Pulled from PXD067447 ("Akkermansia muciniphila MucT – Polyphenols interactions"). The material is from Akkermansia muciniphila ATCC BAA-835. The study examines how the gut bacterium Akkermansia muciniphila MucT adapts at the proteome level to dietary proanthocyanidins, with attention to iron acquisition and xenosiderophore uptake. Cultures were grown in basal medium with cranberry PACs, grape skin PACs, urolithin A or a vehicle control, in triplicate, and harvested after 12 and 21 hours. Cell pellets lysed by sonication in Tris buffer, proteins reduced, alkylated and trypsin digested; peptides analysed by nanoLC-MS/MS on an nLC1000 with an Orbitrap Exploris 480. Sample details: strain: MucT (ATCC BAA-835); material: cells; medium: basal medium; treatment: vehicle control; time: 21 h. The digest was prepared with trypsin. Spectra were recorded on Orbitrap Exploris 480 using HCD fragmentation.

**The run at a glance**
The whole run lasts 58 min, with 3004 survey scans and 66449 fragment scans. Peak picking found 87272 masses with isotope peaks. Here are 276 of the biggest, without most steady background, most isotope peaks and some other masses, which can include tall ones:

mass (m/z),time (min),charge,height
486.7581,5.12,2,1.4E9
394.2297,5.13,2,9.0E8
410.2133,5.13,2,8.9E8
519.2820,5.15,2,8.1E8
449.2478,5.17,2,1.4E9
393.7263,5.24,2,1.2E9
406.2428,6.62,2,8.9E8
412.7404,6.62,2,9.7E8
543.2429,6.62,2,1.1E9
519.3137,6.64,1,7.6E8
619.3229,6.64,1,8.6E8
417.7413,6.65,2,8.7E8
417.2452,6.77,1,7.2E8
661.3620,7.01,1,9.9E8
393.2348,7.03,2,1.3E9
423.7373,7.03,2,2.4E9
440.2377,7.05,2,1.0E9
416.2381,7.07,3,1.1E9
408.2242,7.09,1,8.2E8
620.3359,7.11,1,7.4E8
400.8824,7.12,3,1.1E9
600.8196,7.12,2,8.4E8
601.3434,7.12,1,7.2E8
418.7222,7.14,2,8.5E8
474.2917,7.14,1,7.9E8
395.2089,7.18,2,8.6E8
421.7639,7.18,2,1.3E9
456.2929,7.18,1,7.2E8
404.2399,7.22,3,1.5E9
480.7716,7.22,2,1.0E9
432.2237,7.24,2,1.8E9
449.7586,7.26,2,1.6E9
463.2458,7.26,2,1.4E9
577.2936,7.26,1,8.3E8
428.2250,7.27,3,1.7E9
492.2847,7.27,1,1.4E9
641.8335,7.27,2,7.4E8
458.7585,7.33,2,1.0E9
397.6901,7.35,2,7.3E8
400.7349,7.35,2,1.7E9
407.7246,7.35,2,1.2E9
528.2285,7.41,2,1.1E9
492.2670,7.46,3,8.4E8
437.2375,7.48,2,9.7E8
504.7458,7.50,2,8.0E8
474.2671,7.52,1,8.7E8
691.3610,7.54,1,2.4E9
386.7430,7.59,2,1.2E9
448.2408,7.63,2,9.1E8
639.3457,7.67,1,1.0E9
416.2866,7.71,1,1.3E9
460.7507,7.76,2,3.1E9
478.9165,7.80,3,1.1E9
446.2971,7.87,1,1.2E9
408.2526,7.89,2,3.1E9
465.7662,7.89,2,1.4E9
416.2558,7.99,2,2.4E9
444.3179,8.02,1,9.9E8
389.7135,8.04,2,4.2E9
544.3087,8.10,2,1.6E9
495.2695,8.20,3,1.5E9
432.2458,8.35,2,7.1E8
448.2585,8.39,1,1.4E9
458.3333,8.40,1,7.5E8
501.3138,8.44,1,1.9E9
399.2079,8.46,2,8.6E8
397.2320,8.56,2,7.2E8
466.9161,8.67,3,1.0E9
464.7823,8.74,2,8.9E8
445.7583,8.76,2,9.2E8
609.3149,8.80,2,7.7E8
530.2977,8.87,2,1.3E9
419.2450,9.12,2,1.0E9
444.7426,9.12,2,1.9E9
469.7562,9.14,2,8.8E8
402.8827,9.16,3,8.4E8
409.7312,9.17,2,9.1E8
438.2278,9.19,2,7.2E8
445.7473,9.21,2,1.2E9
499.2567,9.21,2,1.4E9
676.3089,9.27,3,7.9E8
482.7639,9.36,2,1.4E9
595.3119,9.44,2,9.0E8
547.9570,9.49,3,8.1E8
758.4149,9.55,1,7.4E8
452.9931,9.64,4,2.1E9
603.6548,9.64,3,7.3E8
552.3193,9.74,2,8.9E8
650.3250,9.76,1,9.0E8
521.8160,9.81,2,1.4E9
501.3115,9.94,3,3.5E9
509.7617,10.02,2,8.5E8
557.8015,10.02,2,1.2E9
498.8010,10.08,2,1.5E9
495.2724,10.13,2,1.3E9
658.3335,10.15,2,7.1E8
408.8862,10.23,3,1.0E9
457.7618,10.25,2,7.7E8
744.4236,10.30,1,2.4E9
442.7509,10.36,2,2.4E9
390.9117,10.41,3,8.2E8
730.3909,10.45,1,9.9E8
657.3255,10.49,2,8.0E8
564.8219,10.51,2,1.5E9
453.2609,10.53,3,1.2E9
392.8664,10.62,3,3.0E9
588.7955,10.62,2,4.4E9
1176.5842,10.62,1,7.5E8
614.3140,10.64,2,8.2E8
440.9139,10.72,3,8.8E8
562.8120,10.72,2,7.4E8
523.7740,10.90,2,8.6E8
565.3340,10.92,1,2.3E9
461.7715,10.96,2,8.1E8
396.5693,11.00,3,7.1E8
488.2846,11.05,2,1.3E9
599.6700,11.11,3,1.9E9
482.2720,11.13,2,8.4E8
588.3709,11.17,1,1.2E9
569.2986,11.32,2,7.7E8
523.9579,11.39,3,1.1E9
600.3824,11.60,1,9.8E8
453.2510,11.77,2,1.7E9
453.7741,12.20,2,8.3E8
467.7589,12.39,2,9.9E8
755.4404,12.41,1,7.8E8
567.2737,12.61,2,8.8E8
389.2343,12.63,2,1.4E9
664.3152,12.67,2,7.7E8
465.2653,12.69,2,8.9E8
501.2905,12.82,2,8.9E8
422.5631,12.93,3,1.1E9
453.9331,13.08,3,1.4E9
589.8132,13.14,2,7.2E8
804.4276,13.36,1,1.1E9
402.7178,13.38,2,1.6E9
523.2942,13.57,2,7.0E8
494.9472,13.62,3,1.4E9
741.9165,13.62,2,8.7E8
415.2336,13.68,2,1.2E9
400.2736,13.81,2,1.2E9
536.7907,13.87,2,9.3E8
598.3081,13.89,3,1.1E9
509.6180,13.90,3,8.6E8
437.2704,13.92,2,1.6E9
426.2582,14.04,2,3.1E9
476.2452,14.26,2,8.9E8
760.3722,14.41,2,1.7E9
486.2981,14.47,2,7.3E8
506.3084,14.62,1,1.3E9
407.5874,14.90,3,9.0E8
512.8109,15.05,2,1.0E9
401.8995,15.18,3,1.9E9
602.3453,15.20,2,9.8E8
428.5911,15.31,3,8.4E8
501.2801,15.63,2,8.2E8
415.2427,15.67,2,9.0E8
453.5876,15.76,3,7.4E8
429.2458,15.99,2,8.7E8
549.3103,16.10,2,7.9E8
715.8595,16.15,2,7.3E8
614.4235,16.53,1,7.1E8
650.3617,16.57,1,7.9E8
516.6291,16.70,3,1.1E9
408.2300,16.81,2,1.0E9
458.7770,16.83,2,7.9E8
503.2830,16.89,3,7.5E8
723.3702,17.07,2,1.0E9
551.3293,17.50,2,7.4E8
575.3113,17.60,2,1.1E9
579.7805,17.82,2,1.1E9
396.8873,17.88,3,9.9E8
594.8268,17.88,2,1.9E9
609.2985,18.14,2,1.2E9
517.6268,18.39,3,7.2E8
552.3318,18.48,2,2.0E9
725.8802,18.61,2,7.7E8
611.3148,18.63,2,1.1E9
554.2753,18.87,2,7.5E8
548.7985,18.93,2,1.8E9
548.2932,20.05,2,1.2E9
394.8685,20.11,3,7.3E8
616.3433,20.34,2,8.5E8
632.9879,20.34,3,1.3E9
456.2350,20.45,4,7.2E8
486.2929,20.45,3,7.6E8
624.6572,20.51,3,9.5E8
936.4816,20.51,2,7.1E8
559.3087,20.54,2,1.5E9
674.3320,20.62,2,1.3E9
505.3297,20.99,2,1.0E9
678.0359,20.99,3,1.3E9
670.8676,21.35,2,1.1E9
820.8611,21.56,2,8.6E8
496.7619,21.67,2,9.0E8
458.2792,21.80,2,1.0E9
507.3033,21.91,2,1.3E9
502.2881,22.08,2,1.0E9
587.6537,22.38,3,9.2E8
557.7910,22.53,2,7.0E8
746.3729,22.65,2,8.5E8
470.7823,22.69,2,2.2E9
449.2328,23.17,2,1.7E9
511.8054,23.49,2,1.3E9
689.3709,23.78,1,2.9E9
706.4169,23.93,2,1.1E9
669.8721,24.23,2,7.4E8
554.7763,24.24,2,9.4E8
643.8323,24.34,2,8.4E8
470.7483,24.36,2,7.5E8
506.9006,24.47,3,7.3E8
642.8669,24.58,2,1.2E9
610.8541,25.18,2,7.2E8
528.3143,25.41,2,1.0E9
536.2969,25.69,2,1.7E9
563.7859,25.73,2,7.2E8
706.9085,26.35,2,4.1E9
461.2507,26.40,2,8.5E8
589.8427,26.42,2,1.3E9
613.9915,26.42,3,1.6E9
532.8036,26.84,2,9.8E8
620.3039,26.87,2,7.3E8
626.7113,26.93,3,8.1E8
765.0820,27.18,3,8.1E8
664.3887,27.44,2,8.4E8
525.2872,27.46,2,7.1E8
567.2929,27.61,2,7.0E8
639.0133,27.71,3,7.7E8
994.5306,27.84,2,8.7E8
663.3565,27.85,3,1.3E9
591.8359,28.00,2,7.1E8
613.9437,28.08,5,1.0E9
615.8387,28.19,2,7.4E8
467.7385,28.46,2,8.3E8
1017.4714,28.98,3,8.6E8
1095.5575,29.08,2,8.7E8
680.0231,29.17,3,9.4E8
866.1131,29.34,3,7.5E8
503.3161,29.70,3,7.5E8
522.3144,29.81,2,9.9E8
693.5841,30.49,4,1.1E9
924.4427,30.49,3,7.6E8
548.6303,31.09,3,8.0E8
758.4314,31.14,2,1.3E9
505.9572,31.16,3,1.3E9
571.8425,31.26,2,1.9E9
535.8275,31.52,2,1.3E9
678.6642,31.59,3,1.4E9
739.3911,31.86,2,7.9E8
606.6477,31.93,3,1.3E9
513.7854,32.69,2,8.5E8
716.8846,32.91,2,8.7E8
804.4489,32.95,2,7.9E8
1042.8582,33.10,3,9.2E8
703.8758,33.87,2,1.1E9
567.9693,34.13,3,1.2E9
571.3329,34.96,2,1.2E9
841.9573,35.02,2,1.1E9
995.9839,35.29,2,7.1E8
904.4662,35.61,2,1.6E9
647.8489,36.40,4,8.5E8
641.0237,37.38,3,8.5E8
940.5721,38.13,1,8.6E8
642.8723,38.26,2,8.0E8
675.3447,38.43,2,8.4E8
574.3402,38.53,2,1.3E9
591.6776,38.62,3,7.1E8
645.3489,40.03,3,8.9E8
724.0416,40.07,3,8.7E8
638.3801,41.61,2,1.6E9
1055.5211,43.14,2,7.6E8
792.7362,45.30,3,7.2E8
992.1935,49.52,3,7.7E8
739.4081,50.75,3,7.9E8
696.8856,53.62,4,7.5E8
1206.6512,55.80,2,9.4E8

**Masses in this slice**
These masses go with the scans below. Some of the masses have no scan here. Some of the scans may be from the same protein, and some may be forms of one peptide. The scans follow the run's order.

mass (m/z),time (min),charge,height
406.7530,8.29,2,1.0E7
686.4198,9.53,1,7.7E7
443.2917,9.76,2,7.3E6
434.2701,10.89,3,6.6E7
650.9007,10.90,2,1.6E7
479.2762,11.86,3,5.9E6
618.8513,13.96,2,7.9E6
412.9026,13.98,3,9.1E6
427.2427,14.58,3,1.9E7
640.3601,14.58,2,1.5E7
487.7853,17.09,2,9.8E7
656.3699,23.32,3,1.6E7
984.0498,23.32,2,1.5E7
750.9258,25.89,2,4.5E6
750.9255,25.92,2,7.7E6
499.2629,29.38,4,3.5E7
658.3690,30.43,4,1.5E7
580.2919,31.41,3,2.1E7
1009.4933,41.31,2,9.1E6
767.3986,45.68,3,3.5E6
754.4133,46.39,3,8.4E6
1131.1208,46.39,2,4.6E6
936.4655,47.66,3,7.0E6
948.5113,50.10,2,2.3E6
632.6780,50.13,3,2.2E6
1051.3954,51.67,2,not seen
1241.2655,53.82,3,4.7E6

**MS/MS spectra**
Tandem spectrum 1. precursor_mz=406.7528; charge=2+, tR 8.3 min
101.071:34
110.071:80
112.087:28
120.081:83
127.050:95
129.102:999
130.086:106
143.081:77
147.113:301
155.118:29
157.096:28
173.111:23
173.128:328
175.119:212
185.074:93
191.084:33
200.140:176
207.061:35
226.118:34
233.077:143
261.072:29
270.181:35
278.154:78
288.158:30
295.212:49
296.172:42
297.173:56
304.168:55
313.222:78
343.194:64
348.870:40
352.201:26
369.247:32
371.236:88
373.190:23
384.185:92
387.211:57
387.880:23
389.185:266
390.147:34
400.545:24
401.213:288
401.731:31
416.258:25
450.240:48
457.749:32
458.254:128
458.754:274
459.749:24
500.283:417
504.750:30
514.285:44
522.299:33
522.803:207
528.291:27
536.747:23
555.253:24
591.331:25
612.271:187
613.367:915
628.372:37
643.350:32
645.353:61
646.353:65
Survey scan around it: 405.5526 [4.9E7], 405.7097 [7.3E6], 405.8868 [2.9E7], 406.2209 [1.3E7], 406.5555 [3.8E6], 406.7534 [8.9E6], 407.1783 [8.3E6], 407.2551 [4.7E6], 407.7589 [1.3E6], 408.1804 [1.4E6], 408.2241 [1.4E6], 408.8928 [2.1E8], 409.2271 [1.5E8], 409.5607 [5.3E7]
Call: AKIVPER - 99%
Protein: HlyD family efflux transporter periplasmic adaptor subunit (Amuc_0359, B2UMZ2)
Annotated peaks:
m/z 613.367: y5
m/z 500.283: y4
m/z 401.213: y3
m/z 175.119: y1
m/z 200.140: b2
m/z 384.185: y3-NH3
m/z 371.236: y6++
m/z 313.222: b3
m/z 295.212: b3-H2O
m/z 112.087: imm(R-NH3)

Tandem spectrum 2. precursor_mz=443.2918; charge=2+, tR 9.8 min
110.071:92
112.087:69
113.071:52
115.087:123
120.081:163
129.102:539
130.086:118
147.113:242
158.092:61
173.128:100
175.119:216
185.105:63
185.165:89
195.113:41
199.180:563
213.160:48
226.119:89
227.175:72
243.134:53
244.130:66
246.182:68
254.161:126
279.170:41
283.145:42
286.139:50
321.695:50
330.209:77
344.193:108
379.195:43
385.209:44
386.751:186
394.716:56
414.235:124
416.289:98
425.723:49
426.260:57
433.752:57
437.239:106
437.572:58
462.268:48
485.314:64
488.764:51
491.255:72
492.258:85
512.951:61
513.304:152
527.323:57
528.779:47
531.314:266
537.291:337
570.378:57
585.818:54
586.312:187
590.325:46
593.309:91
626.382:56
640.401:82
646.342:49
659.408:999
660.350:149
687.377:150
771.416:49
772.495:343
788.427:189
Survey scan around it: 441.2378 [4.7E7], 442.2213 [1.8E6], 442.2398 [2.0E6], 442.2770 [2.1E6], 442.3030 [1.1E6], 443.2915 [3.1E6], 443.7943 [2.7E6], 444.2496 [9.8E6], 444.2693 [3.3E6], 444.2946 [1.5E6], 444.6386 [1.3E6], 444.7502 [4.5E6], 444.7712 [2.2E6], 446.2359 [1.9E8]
Call: IIKDAVVK - 99%
Protein: Ferrous iron transport protein B (Amuc_1088, B2UR29)
Annotated peaks:
m/z 659.408: y6
m/z 199.180: a2
m/z 129.102: y1-H2O
m/z 772.495: y7
m/z 531.314: y5
m/z 147.113: y1
m/z 386.751: y7++
m/z 513.304: y5-H2O
m/z 414.235: int KDAV
m/z 130.086: y1-NH3
m/z 416.289: y4
m/z 640.401: b6
m/z 330.209: y6++
m/z 227.175: b2
m/z 246.182: y2
m/z 244.130: int KD
m/z 321.695: y6-NH3++
m/z 286.139: int DAV
m/z 385.209: int DAVV

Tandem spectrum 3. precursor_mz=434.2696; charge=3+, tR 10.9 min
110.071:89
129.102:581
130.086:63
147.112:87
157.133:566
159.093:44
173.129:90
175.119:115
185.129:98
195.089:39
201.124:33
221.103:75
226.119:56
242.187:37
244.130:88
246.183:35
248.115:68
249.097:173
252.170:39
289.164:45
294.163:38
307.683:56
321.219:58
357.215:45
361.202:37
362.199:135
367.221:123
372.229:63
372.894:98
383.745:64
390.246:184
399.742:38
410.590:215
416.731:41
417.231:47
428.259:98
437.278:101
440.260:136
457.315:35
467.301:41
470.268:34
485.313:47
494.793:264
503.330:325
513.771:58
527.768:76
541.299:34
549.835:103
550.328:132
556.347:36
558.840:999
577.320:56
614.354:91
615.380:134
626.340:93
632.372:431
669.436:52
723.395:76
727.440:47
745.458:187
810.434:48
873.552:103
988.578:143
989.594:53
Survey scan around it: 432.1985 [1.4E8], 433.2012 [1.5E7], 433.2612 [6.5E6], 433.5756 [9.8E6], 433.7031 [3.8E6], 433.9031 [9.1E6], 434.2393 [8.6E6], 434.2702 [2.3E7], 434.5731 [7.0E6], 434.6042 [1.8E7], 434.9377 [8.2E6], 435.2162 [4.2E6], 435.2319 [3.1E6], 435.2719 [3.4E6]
Call: ALKDKIELSKR - 99%
Protein: HlyD family efflux transporter periplasmic adaptor subunit (Amuc_0359, B2UMZ2)
Annotated peaks:
m/z 558.840: y9++
m/z 157.133: a2
m/z 632.372: y5
m/z 503.330: y4
m/z 494.793: y8++
m/z 410.590: y10+++
m/z 745.458: y6
m/z 390.246: y3
m/z 988.578: y8
m/z 615.380: y10++
m/z 550.328: y9-NH3++
m/z 175.119: y1
m/z 549.835: y9-H2O++
m/z 873.552: y7
m/z 437.278: y7++
m/z 372.894: y9+++
m/z 428.259: precursor-H2O+++
m/z 185.129: b2
m/z 614.354: y5-H2O
m/z 173.129: int LS-CO
m/z 244.130: int KD
m/z 372.229: y3-H2O
m/z 307.683: y5-H2O++
m/z 669.436: b6
m/z 485.313: y4-H2O
m/z 727.440: y6-H2O
m/z 357.215: int LKD
m/z 252.170: y4++
m/z 399.742: b7++
m/z 242.187: int LK
m/z 556.347: b5
m/z 201.124: int LS

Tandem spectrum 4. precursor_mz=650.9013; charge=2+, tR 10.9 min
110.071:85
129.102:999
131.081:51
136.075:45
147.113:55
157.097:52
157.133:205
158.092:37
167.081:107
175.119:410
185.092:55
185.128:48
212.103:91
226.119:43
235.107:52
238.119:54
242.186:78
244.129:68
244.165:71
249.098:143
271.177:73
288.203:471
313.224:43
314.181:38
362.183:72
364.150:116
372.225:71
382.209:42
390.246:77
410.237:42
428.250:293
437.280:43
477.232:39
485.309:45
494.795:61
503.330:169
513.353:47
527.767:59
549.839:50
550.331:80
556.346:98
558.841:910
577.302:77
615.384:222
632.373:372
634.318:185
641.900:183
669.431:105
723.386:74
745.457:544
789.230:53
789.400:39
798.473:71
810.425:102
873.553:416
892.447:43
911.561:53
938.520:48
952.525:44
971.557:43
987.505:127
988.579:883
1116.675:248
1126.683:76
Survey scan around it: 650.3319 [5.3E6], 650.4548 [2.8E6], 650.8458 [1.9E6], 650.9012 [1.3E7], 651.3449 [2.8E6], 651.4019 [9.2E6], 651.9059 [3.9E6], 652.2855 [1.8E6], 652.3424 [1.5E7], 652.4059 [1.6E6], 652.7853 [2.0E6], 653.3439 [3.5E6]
The same neutral mass as scan 3, in a different charge state and at about the same time. Shared peaks include that scan's y5, y6, y7, y7++, y8, y8++, y9++ and y10++.
Call: ALKDKIELSKR - 99%
Protein: HlyD family efflux transporter periplasmic adaptor subunit (Amuc_0359, B2UMZ2)
Annotated peaks:
m/z 558.841: y9++
m/z 988.579: y8
m/z 745.457: y6
m/z 873.553: y7
m/z 175.119: y1
m/z 632.373: y5
m/z 428.250: b4
m/z 1116.675: y9
m/z 615.384: y10++
m/z 157.133: a2
m/z 641.900: precursor-H2O++
m/z 503.330: y4
m/z 669.431: b6
m/z 556.346: b5
m/z 550.331: y9-NH3++
m/z 242.186: int LK
m/z 390.246: y3
m/z 1126.683: b10
m/z 372.225: int KDK
m/z 798.473: b7
m/z 244.129: int KD
m/z 494.795: y8++
m/z 911.561: b8
m/z 549.839: y9-H2O++
m/z 185.128: b2
m/z 485.309: int LKDK
m/z 313.224: b3
m/z 437.280: y7++
m/z 971.557: y8-NH3
m/z 410.237: b4-H2O
m/z 158.092: y1-NH3

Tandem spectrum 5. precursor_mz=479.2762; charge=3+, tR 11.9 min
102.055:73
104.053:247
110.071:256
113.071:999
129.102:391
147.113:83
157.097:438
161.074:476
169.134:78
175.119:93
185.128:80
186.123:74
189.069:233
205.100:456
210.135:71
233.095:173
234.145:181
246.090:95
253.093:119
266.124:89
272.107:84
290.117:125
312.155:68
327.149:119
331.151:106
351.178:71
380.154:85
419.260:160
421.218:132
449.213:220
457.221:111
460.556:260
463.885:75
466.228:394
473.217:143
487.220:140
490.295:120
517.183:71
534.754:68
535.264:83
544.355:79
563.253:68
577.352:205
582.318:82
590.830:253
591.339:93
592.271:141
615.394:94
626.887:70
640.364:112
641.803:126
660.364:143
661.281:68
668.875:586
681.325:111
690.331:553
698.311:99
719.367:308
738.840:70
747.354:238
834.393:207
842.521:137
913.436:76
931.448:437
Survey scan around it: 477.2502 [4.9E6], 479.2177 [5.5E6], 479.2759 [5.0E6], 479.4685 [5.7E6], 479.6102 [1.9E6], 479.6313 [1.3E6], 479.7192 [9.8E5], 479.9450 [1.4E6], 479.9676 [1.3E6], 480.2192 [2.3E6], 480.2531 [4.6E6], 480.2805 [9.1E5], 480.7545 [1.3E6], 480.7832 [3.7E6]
Call: VGVSNHNLAQIKR - 99%
Protein: Aldo/keto reductase (Amuc_1807, B2UN14)
Annotated peaks:
m/z 668.875: y12++
m/z 690.331: b7-H2O
m/z 157.097: b2
m/z 129.102: a2
m/z 110.071: imm(H)
m/z 590.830: y10++
m/z 660.364: y12-NH3++
m/z 842.521: y7
m/z 490.295: y8++
m/z 640.364: y11++
m/z 615.394: y5
m/z 175.119: y1
m/z 582.318: y10-NH3++
m/z 544.355: y4

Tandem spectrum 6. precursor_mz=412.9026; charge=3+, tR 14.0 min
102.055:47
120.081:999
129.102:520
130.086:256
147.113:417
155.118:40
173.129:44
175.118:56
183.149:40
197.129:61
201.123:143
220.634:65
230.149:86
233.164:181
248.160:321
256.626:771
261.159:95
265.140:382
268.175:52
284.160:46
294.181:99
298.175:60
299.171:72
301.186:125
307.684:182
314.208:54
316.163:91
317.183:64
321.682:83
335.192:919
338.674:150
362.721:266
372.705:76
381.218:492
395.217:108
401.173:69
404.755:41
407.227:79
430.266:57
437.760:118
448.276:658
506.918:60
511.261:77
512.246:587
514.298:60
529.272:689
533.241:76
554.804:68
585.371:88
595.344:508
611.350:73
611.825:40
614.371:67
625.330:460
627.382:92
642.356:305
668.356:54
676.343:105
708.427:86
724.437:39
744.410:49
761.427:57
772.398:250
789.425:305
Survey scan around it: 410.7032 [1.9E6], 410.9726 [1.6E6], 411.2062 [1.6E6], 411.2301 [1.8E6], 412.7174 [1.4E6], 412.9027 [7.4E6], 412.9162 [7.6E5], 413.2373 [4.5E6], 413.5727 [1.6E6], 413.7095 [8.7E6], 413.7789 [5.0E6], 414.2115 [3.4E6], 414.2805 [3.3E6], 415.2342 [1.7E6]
Call: KREDIFISTK - 99%
Protein: Aldo/keto reductase (Amuc_1807, B2UN14)
Annotated peaks:
m/z 120.081: imm(F)
m/z 335.192: y3
m/z 256.626: b4-NH3++
m/z 529.272: b4
m/z 448.276: y4
m/z 512.246: b4-NH3
m/z 129.102: y1-H2O
m/z 595.344: y5
m/z 625.330: b5-NH3
m/z 147.113: y1
m/z 265.140: b4++
m/z 248.160: y2
m/z 642.356: b5
m/z 789.425: b6
m/z 130.086: y1-NH3
m/z 772.398: b6-NH3
m/z 233.164: int IF-CO
m/z 201.123: int IS
m/z 395.217: b6++
m/z 261.159: int IF
m/z 708.427: y6
m/z 230.149: y2-H2O
m/z 321.682: b5++
m/z 407.227: precursor-NH3+++
m/z 511.261: b4-H2O
m/z 554.804: y9++
m/z 317.183: y3-H2O
m/z 298.175: y5++
m/z 430.266: y4-H2O
m/z 761.427: a6
m/z 268.175: b2-NH3
m/z 102.055: imm(E)
m/z 173.129: int IS-CO

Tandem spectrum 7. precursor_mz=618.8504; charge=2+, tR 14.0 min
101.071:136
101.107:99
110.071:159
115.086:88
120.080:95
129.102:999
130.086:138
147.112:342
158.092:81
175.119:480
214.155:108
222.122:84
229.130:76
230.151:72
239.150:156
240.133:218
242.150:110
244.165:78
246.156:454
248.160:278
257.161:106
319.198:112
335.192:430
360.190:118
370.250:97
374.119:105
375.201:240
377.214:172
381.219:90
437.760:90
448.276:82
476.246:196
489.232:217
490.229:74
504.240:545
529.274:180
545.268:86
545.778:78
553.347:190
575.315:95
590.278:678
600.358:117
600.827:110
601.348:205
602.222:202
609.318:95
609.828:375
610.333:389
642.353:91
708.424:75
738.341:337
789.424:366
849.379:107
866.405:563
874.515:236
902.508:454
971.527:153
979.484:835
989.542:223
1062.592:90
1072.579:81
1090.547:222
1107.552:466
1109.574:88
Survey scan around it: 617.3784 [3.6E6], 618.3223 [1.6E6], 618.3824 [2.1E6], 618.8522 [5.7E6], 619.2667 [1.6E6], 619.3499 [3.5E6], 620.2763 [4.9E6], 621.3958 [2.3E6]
The same neutral mass as scan 6, in a different charge state and at about the same time. Shared peaks include scan 6's b4, b5, b6, y1, y2, y3, y4 and y6.
Call: KREDIFISTK - 99%
Protein: Aldo/keto reductase (Amuc_1807, B2UN14)
Annotated peaks:
m/z 129.102: y1-H2O
m/z 902.508: b7
m/z 335.192: y3
m/z 610.333: precursor-NH3++
m/z 789.424: b6
m/z 147.112: y1
m/z 248.160: y2
m/z 874.515: a7
m/z 989.542: b8
m/z 529.274: b4
m/z 971.527: b8-H2O
m/z 130.086: y1-NH3
m/z 101.107: a1
m/z 120.080: imm(F)
m/z 642.353: b5
m/z 448.276: y4
m/z 1072.579: b9-H2O
m/z 708.424: y6
m/z 230.151: y2-H2O

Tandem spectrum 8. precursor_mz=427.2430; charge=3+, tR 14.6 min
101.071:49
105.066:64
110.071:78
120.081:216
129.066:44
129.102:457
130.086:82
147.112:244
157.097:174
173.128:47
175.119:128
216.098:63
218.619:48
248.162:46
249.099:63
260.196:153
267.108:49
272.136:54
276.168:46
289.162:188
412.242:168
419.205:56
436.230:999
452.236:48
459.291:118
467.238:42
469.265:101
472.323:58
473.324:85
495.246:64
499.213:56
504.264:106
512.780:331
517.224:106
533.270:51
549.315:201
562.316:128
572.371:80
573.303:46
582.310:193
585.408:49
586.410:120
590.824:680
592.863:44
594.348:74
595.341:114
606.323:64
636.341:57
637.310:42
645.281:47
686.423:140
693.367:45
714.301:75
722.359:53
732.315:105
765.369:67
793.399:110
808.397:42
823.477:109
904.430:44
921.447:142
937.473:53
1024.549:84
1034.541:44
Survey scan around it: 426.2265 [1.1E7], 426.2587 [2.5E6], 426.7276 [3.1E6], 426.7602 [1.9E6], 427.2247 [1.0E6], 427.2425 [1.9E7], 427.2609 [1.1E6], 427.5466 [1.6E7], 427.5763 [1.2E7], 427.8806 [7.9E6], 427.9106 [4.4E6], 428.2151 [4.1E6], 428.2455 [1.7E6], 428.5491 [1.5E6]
Relative to scan 5, the neutral mass is about 156.10 Da lighter. Shared peaks include that scan's b2. Moved by the same mass, divided by the ion's charge: that scan's y5 to 459.291 (y4 here), y7 to 686.423 (y6 here), y8++ to 412.242 (y7++ here), y10++ to 512.780 (y9++ here), y11++ to 562.316 (y10++ here).
Call: VGVSNHNLAQIK - 99%
Protein: Aldo/keto reductase (Amuc_1807, B2UN14)
Annotated peaks:
m/z 590.824: y11++
m/z 129.102: a2
m/z 512.780: y9++
m/z 147.112: y1
m/z 582.310: y11-NH3++
m/z 157.097: b2
m/z 412.242: y7++
m/z 260.196: y2
m/z 686.423: y6
m/z 562.316: y10++
m/z 459.291: y4
m/z 823.477: y7
m/z 504.264: y9-NH3++
m/z 469.265: y8++
m/z 1024.549: y9
m/z 130.086: y1-NH3
m/z 572.371: y5
m/z 110.071: imm(H)
m/z 101.071: imm(Q)
Likely interfering peptide: SQKEDGSIFNR (3+, m/z 427.55): y1 175.119, b2 216.098, y2 289.162, y3 436.230, y4 549.315, y5 636.341, b6 645.281, y6 693.367, b7 732.315, y7 808.397

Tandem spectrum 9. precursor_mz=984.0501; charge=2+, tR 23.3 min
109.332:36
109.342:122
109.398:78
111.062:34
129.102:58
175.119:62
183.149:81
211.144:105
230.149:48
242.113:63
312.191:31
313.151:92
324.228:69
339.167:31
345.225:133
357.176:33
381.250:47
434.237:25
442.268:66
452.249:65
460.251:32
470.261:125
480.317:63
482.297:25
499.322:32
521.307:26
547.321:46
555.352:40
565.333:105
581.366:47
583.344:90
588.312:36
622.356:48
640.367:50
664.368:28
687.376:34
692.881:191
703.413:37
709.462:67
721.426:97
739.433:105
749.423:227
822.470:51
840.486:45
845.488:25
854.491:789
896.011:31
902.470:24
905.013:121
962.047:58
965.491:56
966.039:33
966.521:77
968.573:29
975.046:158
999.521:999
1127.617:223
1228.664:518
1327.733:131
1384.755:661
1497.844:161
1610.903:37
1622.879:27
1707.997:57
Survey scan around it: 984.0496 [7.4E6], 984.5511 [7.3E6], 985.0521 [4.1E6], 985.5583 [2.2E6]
Call: GTTPIIGVTKPSQVQDAVR - 99%
Protein: Aldo/keto reductase (Amuc_1807, B2UN14)
Annotated peaks:
m/z 999.521: y9
m/z 854.491: y16++
m/z 1384.755: y13
m/z 1228.664: y11
m/z 749.423: y14++
m/z 1127.617: y10
m/z 692.881: y13++
m/z 1497.844: y14
m/z 975.046: precursor-H2O++
m/z 345.225: y3
m/z 1327.733: y12
m/z 470.261: b5
m/z 905.013: y17++
m/z 565.333: b6-H2O
m/z 211.144: int PI
m/z 739.433: b8
m/z 721.426: b8-H2O
m/z 313.151: int PSQ
m/z 583.344: b6
m/z 183.149: int PI-CO
m/z 324.228: int PII
m/z 442.268: a5
m/z 452.249: b5-H2O
m/z 480.317: int PIIGV
m/z 242.113: b3-H2O
m/z 175.119: y1
m/z 822.470: b9-H2O
m/z 640.367: b7
m/z 230.149: int TK
m/z 622.356: b7-H2O
m/z 381.250: int PIIG
m/z 581.366: int PIIGVT
m/z 840.486: b9
m/z 555.352: a6
m/z 588.312: y5
m/z 687.376: y6
m/z 357.176: b4
m/z 460.251: y4
m/z 312.191: int TPI
m/z 339.167: b4-H2O
m/z 896.011: y17-H2O++
m/z 968.573: b10
m/z 664.368: y12++
m/z 1622.879: b16
m/z 845.488: y16-H2O++
m/z 902.470: y8

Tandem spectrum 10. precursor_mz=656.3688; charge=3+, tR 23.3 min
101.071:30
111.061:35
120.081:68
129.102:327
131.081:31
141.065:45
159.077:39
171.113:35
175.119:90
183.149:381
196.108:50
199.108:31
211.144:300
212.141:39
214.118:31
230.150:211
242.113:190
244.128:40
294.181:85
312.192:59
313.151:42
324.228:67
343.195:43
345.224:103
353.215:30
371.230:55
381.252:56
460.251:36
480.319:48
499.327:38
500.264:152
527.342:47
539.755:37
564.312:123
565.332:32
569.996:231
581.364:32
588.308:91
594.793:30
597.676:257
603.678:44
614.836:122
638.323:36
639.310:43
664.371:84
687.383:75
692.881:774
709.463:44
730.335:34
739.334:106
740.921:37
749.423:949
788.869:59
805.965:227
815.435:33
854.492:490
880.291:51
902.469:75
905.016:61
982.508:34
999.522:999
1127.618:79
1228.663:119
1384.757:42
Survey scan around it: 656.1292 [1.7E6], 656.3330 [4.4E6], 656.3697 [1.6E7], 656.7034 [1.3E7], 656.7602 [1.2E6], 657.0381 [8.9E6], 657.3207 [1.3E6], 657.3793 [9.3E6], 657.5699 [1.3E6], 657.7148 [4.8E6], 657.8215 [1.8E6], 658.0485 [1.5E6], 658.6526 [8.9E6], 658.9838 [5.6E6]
The same neutral mass as scan 9, at another charge and at about the same time. Shared peaks include scan 9's y10, y11, y12++, y13, y13++, y14++, y16++ and y17++.
Call: GTTPIIGVTKPSQVQDAVR - 99%
Protein: Aldo/keto reductase (Amuc_1807, B2UN14)
Annotated peaks:
m/z 999.522: y9
m/z 749.423: y14++
m/z 692.881: y13++
m/z 854.492: y16++
m/z 183.149: int PI-CO
m/z 211.144: int PI
m/z 569.996: y16+++
m/z 805.965: y15++
m/z 230.150: int TK
m/z 242.113: b3-H2O
m/z 500.264: y9++
m/z 564.312: y10++
m/z 614.836: y11++
m/z 1228.663: y11
m/z 345.224: y3
m/z 588.308: y5
m/z 175.119: y1
m/z 294.181: int TPI-H2O
m/z 664.371: y12++
m/z 1127.618: y10
m/z 687.383: y6
m/z 902.469: y8
m/z 324.228: int PII
m/z 905.016: y17++
m/z 312.192: int TPI
m/z 381.252: int PIIG
m/z 371.230: int IGVT
m/z 480.319: int PIIGV
m/z 141.065: b2-H2O
m/z 603.678: y17+++
m/z 313.151: int PSQ
m/z 1384.757: y13
m/z 212.141: int TK-H2O
m/z 159.077: b2
m/z 460.251: y4
m/z 171.113: int IG
m/z 815.435: y7
m/z 565.332: b6-H2O
m/z 581.364: int PIIGVT
m/z 199.108: int TP
m/z 131.081: a2
m/z 101.071: imm(Q)

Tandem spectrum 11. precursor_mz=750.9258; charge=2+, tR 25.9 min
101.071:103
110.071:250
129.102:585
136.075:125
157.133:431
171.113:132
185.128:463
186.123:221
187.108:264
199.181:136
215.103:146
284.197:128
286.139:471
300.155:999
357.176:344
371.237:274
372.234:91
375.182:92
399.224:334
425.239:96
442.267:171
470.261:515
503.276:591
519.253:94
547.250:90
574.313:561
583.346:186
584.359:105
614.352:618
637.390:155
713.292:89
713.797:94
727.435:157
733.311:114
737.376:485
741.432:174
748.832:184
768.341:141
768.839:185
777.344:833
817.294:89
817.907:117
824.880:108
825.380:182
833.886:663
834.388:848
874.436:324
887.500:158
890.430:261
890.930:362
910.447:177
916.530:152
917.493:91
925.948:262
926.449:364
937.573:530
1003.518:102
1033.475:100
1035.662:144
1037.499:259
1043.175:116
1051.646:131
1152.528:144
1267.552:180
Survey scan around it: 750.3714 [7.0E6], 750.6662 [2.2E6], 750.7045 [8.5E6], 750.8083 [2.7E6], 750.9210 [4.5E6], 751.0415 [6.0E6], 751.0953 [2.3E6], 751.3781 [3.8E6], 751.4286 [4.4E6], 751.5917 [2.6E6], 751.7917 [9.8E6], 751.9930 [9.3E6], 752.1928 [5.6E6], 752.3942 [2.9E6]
Call: GKTYNPLLPQIEK - 90%
Protein: Aldo/keto reductase (Amuc_1807, B2UN14)
Annotated peaks:
m/z 614.352: y5
m/z 129.102: y1-H2O
m/z 937.573: y8
m/z 186.123: b2
m/z 887.500: b8
m/z 727.435: y6
m/z 136.075: imm(Y)
m/z 101.071: imm(Q)
m/z 547.250: b5-NH3
Likely interfering peptide: LADVAIIGTQDDYHYAPCRK (3+, m/z 750.37): b2 185.128, b3 300.155, b4 399.224, b5 470.261, y4 503.276, y5 574.313, b6 583.346, y6 737.376, y7 874.436, y8 1037.499, y9 1152.528, y10 1267.552

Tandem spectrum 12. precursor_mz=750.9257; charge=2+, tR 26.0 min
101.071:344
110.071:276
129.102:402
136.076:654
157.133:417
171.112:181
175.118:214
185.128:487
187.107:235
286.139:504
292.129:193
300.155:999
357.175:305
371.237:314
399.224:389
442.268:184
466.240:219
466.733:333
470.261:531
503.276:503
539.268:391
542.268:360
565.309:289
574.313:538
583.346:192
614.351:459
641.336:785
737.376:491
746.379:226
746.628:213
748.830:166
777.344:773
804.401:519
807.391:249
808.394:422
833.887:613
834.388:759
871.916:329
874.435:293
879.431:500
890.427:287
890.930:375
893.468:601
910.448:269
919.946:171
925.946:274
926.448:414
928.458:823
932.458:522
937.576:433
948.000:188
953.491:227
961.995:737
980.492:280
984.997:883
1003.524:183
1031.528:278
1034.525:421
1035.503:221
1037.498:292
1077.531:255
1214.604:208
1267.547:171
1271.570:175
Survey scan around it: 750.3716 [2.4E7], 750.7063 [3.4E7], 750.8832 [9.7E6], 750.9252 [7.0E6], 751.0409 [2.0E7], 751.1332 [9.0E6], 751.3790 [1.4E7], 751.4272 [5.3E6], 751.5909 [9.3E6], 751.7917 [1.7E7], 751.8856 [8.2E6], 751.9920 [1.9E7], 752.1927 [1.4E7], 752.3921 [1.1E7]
Call: GKTYNPLLPQIEK - 60%
Protein: Aldo/keto reductase (Amuc_1807, B2UN14), if the peptide is right
Annotated peaks:
m/z 136.076: imm(Y)
m/z 614.351: y5
m/z 937.576: y8
m/z 129.102: y1-H2O
m/z 101.071: imm(Q)
Likely interfering peptide: LADVAIIGTQDDYHYAPCRK (3+, m/z 750.37): b2 185.128, b3 300.155, b4 399.224, b5 470.261, y4 503.276, y5 574.313, b6 583.346, y6 737.376, y7 874.435, y8 1037.498, y10 1267.547

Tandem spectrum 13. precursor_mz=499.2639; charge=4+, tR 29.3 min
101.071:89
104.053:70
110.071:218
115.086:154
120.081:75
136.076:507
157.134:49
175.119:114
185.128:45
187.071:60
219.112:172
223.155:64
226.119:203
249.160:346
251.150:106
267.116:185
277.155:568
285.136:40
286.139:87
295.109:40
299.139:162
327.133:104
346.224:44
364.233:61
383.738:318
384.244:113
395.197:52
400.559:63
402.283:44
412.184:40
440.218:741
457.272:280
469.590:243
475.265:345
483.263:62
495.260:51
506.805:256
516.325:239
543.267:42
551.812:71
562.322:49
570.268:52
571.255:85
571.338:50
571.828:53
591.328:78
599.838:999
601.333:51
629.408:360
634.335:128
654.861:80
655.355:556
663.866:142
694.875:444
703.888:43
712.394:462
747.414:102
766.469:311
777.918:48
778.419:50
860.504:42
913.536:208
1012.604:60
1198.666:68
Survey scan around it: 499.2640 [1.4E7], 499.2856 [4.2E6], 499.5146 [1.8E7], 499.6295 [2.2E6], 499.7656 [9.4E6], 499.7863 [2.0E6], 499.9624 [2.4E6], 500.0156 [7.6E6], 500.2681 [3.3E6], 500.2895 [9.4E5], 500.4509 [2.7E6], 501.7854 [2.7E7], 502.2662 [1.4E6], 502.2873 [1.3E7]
Call: LYYMPQGEVFHLNKVR - 99%
Protein: HlyD family efflux transporter periplasmic adaptor subunit (Amuc_0359, B2UMZ2)
Annotated peaks:
m/z 599.838: y10++
m/z 440.218: b3
m/z 277.155: b2
m/z 655.355: y11-NH3++
m/z 136.076: imm(Y)
m/z 712.394: y12++
m/z 629.408: y5
m/z 249.160: a2
m/z 475.265: y12+++
m/z 383.738: y6++
m/z 766.469: y6
m/z 457.272: y7++
m/z 506.805: y8++
m/z 516.325: y4
m/z 110.071: imm(H)
m/z 913.536: y7
m/z 226.119: int PQ
m/z 267.116: int YM-CO
m/z 299.139: int YY-CO
m/z 663.866: y11++
m/z 175.119: y1
m/z 327.133: int YY
m/z 101.071: imm(Q)
m/z 286.139: int GEV
m/z 571.255: b4
m/z 654.861: y11-H2O++
m/z 591.328: y10-NH3++
m/z 120.081: imm(F)
m/z 104.053: imm(M)
m/z 1198.666: y10
m/z 187.071: int GE
m/z 1012.604: y8
m/z 778.419: y13++ iso1
m/z 562.322: y9-H2O++
m/z 777.918: y13++
m/z 402.283: y3
m/z 543.267: a4
m/z 295.109: int YM
m/z 412.184: int PQGE
m/z 285.136: int FH
Likely interfering peptide: HLIPGFWK (2+, m/z 499.29): b2 251.150, b3 364.233, y5 634.335, y6 747.414, y7 860.504

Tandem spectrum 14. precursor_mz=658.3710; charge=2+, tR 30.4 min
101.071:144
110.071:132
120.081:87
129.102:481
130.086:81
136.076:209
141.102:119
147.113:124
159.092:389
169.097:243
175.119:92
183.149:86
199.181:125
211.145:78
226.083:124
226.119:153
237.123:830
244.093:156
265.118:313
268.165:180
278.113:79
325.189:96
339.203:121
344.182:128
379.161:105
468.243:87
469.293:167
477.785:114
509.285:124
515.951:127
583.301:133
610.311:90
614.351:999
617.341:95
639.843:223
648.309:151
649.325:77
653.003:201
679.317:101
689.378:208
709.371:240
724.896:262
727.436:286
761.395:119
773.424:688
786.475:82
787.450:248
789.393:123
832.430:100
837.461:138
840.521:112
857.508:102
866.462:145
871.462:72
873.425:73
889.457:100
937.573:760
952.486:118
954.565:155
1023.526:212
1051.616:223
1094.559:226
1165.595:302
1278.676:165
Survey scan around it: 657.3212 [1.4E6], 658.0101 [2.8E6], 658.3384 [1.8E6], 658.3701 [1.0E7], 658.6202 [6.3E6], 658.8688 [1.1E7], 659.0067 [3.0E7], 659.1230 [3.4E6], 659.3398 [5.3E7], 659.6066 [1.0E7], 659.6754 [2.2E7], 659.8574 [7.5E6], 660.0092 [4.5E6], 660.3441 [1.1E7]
Relative to scan 11, the neutral mass is about 185.11 Da lighter. Recurring here: scan 11's y5, y6 and y8.
Call: TYNPLLPQIEK - 90%
Protein: Aldo/keto reductase (Amuc_1807, B2UN14)
Annotated peaks:
m/z 614.351: y5
m/z 237.123: a2
m/z 937.573: y8
m/z 129.102: y1-H2O
m/z 265.118: b2
m/z 727.436: y6
m/z 1051.616: y9
m/z 136.076: imm(Y)
m/z 469.293: y8++
m/z 101.071: imm(Q)
m/z 147.113: y1
m/z 339.203: int LPQ
m/z 840.521: y7
m/z 379.161: b3
m/z 325.189: int NPL
m/z 468.243: int PQIE
m/z 130.086: y1-NH3
Likely interfering peptide: DVRNYLAGKLTDKTTPAEALQVVK (4+, m/z 658.37): b5 648.309, b6 761.395, y7 786.475, b7 832.430, y8 857.508, b8 889.457, y9 954.565

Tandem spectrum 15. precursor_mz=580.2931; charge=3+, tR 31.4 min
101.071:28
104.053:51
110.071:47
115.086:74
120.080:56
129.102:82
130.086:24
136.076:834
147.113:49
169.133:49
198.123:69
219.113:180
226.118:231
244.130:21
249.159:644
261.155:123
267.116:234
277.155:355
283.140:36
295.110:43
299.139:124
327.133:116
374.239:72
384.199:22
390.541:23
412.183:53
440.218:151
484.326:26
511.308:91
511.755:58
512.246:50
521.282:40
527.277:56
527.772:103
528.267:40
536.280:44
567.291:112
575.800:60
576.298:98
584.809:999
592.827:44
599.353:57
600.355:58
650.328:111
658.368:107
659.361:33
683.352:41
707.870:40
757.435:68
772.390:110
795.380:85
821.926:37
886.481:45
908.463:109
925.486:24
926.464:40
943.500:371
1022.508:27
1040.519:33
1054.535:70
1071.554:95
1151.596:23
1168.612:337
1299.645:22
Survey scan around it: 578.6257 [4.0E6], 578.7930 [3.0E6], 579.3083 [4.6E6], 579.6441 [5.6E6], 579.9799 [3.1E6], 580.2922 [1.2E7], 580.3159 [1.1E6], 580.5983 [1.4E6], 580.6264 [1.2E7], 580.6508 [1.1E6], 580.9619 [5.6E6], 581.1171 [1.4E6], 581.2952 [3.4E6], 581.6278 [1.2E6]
Against scan 13, the neutral mass is about 255.17 Da lighter. Shared peaks include that scan's b2 and b3. Shifted by that mass: that scan's y3 to 147.113 (y1 here), y4 to 261.155 (y2 here), y5 to 374.239 (y3 here), y7 to 658.368 (y5 here), y8 to 757.435 (y6 here).
Call: LYYMPQGEVFHLNK - 99%
Protein: HlyD family efflux transporter periplasmic adaptor subunit (Amuc_0359, B2UMZ2)
Annotated peaks:
m/z 584.809: y10++
m/z 136.076: imm(Y)
m/z 249.159: a2
m/z 943.500: y8
m/z 277.155: b2
m/z 1168.612: y10
m/z 267.116: int YM-CO
m/z 226.118: int PQ
m/z 440.218: b3
m/z 299.139: int YY-CO
m/z 261.155: y2
m/z 327.133: int YY
m/z 650.328: y11++
m/z 658.368: y5
m/z 527.772: y9-NH3++
m/z 576.298: y10-NH3++
m/z 1071.554: y9
m/z 129.102: y1-H2O
m/z 374.239: y3
m/z 1054.535: y9-NH3
m/z 198.123: int PQ-CO
m/z 757.435: y6
m/z 575.800: y10-H2O++
m/z 527.277: y9-H2O++
m/z 120.080: imm(F)
m/z 412.183: int PQGE
m/z 104.053: imm(M)
m/z 147.113: y1
m/z 110.071: imm(H)
m/z 886.481: y7
m/z 536.280: y9++
m/z 295.110: int YM
m/z 926.464: y8-NH3
m/z 283.140: int PQG
m/z 101.071: imm(Q)
m/z 925.486: y8-H2O
m/z 130.086: y1-NH3
m/z 1299.645: y11
m/z 244.130: y2-NH3

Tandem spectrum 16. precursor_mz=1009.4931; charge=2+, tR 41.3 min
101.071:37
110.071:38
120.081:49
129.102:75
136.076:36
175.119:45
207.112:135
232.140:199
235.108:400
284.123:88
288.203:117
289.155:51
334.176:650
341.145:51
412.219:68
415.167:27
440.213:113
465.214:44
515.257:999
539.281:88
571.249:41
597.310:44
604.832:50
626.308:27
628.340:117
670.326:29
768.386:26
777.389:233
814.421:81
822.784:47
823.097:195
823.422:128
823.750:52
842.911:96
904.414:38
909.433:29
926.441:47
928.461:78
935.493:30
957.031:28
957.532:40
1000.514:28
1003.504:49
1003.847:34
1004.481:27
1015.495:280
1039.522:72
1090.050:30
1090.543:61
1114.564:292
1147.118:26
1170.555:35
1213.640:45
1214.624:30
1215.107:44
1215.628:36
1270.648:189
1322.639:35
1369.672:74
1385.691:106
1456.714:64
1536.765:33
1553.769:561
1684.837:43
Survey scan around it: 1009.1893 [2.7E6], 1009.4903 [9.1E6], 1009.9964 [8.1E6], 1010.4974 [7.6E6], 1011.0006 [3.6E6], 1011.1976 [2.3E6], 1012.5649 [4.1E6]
Call: SFVMPADGVVSNWIPADGR - 99%
Protein: HlyD family efflux transporter periplasmic adaptor subunit (Amuc_0359, B2UMZ2)
Annotated peaks:
m/z 515.257: y5
m/z 334.176: b3
m/z 1553.769: y15
m/z 235.108: b2
m/z 1114.564: y10
m/z 1015.495: y9
m/z 777.389: y15++
m/z 232.140: y2
m/z 1270.648: y12
m/z 207.112: a2
m/z 628.340: y6
m/z 440.213: int PADGV
m/z 1385.691: y13
m/z 842.911: y16++
m/z 539.281: int PADGVV
m/z 284.123: int PAD
m/z 814.421: y7
m/z 928.461: y8
m/z 1456.714: y14
m/z 341.145: int PADG
m/z 1003.504: b10
m/z 120.081: imm(F)
m/z 1213.640: y11
m/z 175.119: y1
m/z 465.214: b4
m/z 904.414: b9
m/z 415.167: int MPAD
m/z 768.386: y15-H2O++

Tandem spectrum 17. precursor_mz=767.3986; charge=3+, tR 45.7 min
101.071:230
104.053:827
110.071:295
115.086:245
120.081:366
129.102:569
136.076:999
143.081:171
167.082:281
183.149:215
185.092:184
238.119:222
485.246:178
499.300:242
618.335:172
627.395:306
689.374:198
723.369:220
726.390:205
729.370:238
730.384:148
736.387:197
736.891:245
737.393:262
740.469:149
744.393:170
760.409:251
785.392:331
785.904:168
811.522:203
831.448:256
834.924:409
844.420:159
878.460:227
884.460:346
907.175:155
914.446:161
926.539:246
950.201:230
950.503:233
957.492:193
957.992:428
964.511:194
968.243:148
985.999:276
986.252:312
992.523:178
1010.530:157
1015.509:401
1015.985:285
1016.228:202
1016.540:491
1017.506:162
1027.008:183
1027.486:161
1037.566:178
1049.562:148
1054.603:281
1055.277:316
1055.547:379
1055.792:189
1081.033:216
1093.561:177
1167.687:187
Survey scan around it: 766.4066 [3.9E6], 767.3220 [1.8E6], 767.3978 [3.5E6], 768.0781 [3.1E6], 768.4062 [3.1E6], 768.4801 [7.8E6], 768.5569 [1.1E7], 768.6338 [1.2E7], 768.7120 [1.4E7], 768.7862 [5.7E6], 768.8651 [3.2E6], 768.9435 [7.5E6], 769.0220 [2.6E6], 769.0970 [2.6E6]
Call: unknown

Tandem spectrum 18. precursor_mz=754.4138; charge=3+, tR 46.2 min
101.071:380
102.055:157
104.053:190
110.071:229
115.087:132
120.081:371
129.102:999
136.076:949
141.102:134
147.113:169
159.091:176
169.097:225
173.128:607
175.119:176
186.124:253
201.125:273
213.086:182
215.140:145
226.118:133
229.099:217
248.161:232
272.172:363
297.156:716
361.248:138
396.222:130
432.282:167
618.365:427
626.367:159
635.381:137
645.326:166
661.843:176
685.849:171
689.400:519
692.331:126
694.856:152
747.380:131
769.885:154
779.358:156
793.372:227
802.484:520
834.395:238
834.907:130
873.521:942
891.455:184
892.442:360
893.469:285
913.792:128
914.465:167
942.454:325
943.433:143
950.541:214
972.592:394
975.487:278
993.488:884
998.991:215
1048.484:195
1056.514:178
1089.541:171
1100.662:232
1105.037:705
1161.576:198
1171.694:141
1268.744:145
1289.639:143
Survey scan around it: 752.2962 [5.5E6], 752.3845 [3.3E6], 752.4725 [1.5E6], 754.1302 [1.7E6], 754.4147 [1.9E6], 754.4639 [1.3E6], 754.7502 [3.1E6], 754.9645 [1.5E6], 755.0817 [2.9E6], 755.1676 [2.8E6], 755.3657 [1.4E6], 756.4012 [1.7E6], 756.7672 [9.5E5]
Call: TVGDKYDITPAQVALAWAITK - 99%
Protein: Aldo/keto reductase (Amuc_1807, B2UN14)
Annotated peaks:
m/z 129.102: y1-H2O
m/z 136.076: imm(Y)
m/z 873.521: y8
m/z 993.488: b9
m/z 297.156: int PAQ
m/z 173.128: a2
m/z 802.484: y7
m/z 689.400: y6
m/z 618.365: y5
m/z 972.592: y9
m/z 101.071: imm(Q)
m/z 892.442: b8
m/z 975.487: b9-H2O
m/z 201.125: b2
m/z 248.161: y2
m/z 1100.662: y10
m/z 169.097: int PA
m/z 1161.576: b11
m/z 159.091: imm(W)
m/z 685.849: b13-H2O++
m/z 147.113: y1
m/z 432.282: y4
m/z 645.326: b12++
m/z 626.367: y12-NH3++
m/z 779.358: b7
m/z 694.856: b13++
m/z 215.140: int IT
m/z 1268.744: y12
m/z 1289.639: b12
m/z 1171.694: y11
m/z 361.248: y3
m/z 141.102: int PA-CO

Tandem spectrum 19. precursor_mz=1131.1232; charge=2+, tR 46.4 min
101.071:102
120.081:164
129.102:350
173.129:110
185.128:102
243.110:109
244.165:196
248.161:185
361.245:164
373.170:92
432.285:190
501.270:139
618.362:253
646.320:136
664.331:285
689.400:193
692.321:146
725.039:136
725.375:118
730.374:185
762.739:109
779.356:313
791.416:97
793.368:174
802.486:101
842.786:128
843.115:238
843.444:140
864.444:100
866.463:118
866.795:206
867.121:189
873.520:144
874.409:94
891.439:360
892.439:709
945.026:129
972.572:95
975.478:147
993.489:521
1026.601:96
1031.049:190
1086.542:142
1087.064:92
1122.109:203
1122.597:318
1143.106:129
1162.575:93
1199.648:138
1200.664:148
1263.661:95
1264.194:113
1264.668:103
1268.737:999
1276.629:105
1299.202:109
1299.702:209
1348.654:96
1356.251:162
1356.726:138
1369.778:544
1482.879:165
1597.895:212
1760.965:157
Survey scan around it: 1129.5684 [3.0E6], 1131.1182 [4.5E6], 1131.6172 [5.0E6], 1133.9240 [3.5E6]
Same neutral mass as scan 18, at another charge and at about the same time. The peaks in common include scan 18's y3, y4, y5, y6, y7, y8, y9 and y12.
Call: TVGDKYDITPAQVALAWAITK - 90%
Protein: Aldo/keto reductase (Amuc_1807, B2UN14)
Annotated peaks:
m/z 1268.737: y12
m/z 892.439: b8
m/z 1369.778: y13
m/z 993.489: b9
m/z 129.102: y1-H2O
m/z 1122.597: precursor-NH3++
m/z 779.356: b7
m/z 664.331: b6
m/z 618.362: y5
m/z 1597.895: y15
m/z 1122.109: precursor-H2O++
m/z 689.400: y6
m/z 1031.049: y19++
m/z 432.285: y4
m/z 730.374: b14++
m/z 248.161: y2
m/z 1482.879: y14
m/z 361.245: y3
m/z 1760.965: y16
m/z 975.478: b9-H2O
m/z 873.520: y8
m/z 501.270: b5
m/z 646.320: b6-H2O
m/z 945.026: y17++
m/z 173.129: a2
m/z 101.071: imm(Q)
m/z 185.128: int AL
m/z 802.486: y7
m/z 864.444: a8
m/z 972.572: y9
m/z 373.170: b4

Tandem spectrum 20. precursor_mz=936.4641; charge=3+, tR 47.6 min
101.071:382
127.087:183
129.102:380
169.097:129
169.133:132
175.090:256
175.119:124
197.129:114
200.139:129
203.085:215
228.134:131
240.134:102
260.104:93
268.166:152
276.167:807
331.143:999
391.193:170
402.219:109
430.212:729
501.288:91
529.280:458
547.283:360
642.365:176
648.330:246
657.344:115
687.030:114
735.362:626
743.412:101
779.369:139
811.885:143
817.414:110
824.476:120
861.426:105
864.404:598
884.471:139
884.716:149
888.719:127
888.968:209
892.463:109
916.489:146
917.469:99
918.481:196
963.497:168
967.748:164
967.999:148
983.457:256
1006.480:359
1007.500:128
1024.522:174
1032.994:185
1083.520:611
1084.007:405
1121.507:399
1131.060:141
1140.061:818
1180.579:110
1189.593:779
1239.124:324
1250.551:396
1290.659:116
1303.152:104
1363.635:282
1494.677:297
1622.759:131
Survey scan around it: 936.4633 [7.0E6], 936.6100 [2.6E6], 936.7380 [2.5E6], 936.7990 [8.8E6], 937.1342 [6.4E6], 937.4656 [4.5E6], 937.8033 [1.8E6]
Call: AMQVVLTVDEVKMLEDAAESTGVDTR - 99%
Protein: Aldo/keto reductase (Amuc_1807, B2UN14)
Annotated peaks:
m/z 331.143: b3
m/z 1140.061: y21++
m/z 276.167: y2
m/z 1189.593: y22++
m/z 430.212: b4
m/z 735.362: y7
m/z 1083.520: y20++
m/z 864.404: y8
m/z 529.280: b5
m/z 1121.507: y11
m/z 1250.551: y12
m/z 101.071: imm(Q)
m/z 547.283: y5
m/z 1006.480: y10
m/z 1239.124: y23++
m/z 1494.677: y14
m/z 1363.635: y13
m/z 175.090: a2
m/z 983.457: y18++
m/z 648.330: y6
m/z 203.085: b2
m/z 1032.994: y19++
m/z 642.365: b6
m/z 391.193: y3
m/z 963.497: b18-H2O++
m/z 811.885: y15++
m/z 1131.060: b21++
m/z 1622.759: y15
m/z 228.134: int QV
m/z 200.139: int QV-CO
m/z 175.119: y1
m/z 824.476: b8-H2O
m/z 1180.579: y22-H2O++
m/z 402.219: a4
m/z 861.426: y16++
m/z 1303.152: y24++
m/z 743.412: b7
m/z 260.104: int MQ
m/z 501.288: a5

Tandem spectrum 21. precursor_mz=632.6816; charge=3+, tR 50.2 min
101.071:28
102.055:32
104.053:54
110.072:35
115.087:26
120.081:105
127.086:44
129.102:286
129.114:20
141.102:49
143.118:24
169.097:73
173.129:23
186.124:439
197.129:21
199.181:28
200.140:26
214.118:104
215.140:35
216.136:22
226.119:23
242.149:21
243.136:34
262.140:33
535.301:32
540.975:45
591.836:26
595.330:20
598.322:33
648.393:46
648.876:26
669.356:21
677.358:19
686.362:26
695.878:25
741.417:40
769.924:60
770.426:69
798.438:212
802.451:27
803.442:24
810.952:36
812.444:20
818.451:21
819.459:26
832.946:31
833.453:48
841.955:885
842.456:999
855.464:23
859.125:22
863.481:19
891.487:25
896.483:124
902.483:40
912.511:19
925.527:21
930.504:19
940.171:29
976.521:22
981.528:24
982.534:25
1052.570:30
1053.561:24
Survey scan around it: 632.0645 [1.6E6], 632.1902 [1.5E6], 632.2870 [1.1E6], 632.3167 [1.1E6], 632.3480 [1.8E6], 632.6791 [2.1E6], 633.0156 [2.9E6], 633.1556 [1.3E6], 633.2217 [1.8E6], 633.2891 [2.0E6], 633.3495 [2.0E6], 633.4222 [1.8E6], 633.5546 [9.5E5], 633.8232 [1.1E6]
Call: NVSGGGELLAYFFRLPR - 90%
Protein: HlyD family efflux transporter periplasmic adaptor subunit (Amuc_0359, B2UMZ2)
Annotated peaks:
m/z 842.456: y15++ iso1
m/z 841.955: y15++
m/z 186.124: a2
m/z 798.438: y14++
m/z 120.081: imm(F)
m/z 214.118: b2
m/z 770.426: y13++ iso1
m/z 769.924: y13++
m/z 833.453: y15-H2O++ iso1
m/z 741.417: y12++
m/z 215.140: int EL-CO
m/z 243.136: int EL
m/z 535.301: y8++
m/z 102.055: imm(E)
m/z 832.946: y15-H2O++
m/z 1052.570: y8-NH3
m/z 982.534: y7-NH3 iso1
m/z 891.487: y16++
m/z 981.528: y7-NH3
m/z 129.114: imm(R)

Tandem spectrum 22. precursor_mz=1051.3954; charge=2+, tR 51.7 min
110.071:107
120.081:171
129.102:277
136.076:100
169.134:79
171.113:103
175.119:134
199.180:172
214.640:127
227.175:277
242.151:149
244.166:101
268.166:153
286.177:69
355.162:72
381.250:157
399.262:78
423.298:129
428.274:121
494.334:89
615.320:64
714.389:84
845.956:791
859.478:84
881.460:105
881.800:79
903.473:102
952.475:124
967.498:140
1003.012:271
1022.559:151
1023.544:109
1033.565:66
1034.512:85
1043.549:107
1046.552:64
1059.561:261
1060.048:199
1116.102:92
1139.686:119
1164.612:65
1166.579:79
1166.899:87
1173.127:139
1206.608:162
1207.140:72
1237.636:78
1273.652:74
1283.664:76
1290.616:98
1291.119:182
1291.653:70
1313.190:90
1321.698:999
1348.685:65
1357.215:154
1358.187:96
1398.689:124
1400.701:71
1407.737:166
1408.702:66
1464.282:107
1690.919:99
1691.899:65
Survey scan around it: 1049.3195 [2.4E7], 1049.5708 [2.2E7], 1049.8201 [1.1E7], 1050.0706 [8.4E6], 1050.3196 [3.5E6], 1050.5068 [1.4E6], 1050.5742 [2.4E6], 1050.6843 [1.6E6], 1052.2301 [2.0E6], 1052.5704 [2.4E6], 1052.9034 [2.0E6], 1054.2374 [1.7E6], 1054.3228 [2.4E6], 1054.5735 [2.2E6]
Call: no peptide assigned
Seems to contain ions of: VAALMEVLKLAPQEYVDNFYGDVKAEIK (3+, m/z 1051.89): b2 171.113, b3 242.151, b6 615.320, b7 714.389, y9 1022.559, b11 1139.686, y11 1283.664, y12 1398.689

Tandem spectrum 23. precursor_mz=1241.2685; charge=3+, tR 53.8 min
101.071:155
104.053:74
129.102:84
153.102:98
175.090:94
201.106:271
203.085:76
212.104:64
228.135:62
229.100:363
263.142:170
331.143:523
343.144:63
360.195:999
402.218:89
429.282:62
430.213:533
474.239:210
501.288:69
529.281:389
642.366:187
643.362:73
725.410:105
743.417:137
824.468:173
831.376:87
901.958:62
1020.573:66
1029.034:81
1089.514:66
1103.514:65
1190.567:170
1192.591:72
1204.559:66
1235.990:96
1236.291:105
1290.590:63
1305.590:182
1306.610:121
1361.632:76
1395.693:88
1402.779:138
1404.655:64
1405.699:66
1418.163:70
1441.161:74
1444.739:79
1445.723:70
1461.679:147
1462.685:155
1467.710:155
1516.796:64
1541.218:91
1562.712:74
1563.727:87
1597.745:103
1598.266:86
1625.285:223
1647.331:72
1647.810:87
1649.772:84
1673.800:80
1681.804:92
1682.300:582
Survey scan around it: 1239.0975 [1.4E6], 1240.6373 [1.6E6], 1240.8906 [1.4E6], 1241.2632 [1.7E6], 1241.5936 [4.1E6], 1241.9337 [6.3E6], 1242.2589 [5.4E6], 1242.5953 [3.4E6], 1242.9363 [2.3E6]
Compared with scan 20, the neutral mass is about 914.41 Da heavier. The peaks in common include that scan's b2, b3, b4, b5, b6 and b7. Moved by the same mass: that scan's y1 to 1089.514 (y9 here), y2 to 1190.567 (y10 here), y3 to 1305.590 (y11 here), y5 to 1461.679 (y13 here), y7 to 1649.772 (y15 here).
Call: AMQVVLTVDEVKMLEDAAESTGVDTRGSWENPMI - 99%
Protein: Aldo/keto reductase (Amuc_1807, B2UN14)
Annotated peaks:
m/z 360.195: y3
m/z 430.213: b4
m/z 331.143: b3
m/z 529.281: b5
m/z 229.100: int PM
m/z 201.106: int PM-CO
m/z 474.239: y4
m/z 642.366: b6
m/z 1305.590: y11
m/z 824.468: b8-H2O
m/z 1190.567: y10
m/z 263.142: y2
m/z 101.071: imm(Q)
m/z 1462.685: y13 iso1
m/z 1461.679: y13
m/z 743.417: b7
m/z 175.090: a2
m/z 1681.804: b31++
m/z 402.218: a4
m/z 1649.772: y15
m/z 203.085: b2
m/z 104.053: imm(M)
m/z 501.288: a5
m/z 1089.514: y9
m/z 1404.655: y12
m/z 212.104: int NP
m/z 343.144: int NPM
m/z 228.135: int QV

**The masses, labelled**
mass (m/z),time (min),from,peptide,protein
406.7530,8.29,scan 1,AKIVPER,HlyD family efflux transporter periplasmic adaptor subunit (B2UMZ2)
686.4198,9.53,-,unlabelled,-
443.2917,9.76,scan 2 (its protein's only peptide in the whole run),IIKDAVVK,Ferrous iron transport protein B (B2UR29) (rests on one peptide)
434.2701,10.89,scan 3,ALKDKIELSKR,HlyD family efflux transporter periplasmic adaptor subunit (B2UMZ2)
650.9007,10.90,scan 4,ALKDKIELSKR,HlyD family efflux transporter periplasmic adaptor subunit (B2UMZ2)
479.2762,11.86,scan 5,VGVSNHNLAQIKR,Aldo/keto reductase (B2UN14)
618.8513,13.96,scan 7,KREDIFISTK,Aldo/keto reductase (B2UN14)
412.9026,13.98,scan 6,KREDIFISTK,Aldo/keto reductase (B2UN14)
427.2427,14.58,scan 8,VGVSNHNLAQIK,Aldo/keto reductase (B2UN14)
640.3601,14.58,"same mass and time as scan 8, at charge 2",VGVSNHNLAQIK,Aldo/keto reductase (B2UN14)
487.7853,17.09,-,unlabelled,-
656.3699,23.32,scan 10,GTTPIIGVTKPSQVQDAVR,Aldo/keto reductase (B2UN14)
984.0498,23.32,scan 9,GTTPIIGVTKPSQVQDAVR,Aldo/keto reductase (B2UN14)
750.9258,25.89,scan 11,GKTYNPLLPQIEK,Aldo/keto reductase (B2UN14)
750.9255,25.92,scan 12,GKTYNPLLPQIEK (uncertain),"Aldo/keto reductase (B2UN14), if the peptide is right"
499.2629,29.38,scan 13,LYYMPQGEVFHLNKVR,HlyD family efflux transporter periplasmic adaptor subunit (B2UMZ2)
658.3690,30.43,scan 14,TYNPLLPQIEK,Aldo/keto reductase (B2UN14)
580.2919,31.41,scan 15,LYYMPQGEVFHLNK,HlyD family efflux transporter periplasmic adaptor subunit (B2UMZ2)
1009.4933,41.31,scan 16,SFVMPADGVVSNWIPADGR,HlyD family efflux transporter periplasmic adaptor subunit (B2UMZ2)
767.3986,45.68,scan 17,unlabelled,-
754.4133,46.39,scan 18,TVGDKYDITPAQVALAWAITK,Aldo/keto reductase (B2UN14)
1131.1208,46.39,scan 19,TVGDKYDITPAQVALAWAITK,Aldo/keto reductase (B2UN14)
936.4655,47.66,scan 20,AMQVVLTVDEVKMLEDAAESTGVDTR,Aldo/keto reductase (B2UN14)
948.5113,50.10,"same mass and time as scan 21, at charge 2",NVSGGGELLAYFFRLPR,HlyD family efflux transporter periplasmic adaptor subunit (B2UMZ2)
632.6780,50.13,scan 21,NVSGGGELLAYFFRLPR,HlyD family efflux transporter periplasmic adaptor subunit (B2UMZ2)
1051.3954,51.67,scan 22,unlabelled,-
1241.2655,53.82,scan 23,AMQVVLTVDEVKMLEDAAESTGVDTRGSWENPMI,Aldo/keto reductase (B2UN14)

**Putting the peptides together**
- Scans 1, 3, 4, 13, 15, 16 and 21: 6 peptides of HlyD family efflux transporter periplasmic adaptor subunit (Amuc_0359, B2UMZ2). These scans cover residues 65-71, 74-92, 166-176, 280-296 and 314-329 of its 368 residues.
- Scans 5, 6, 7, 8, 9, 10, 11, 14, 18, 19, 20 and 23: 9 peptides of Aldo/keto reductase (Amuc_1807, B2UN14). These scans cover residues 72-81, 140-152, 222-234 and 241-314 of its 314 residues. Scan 12 may belong here too.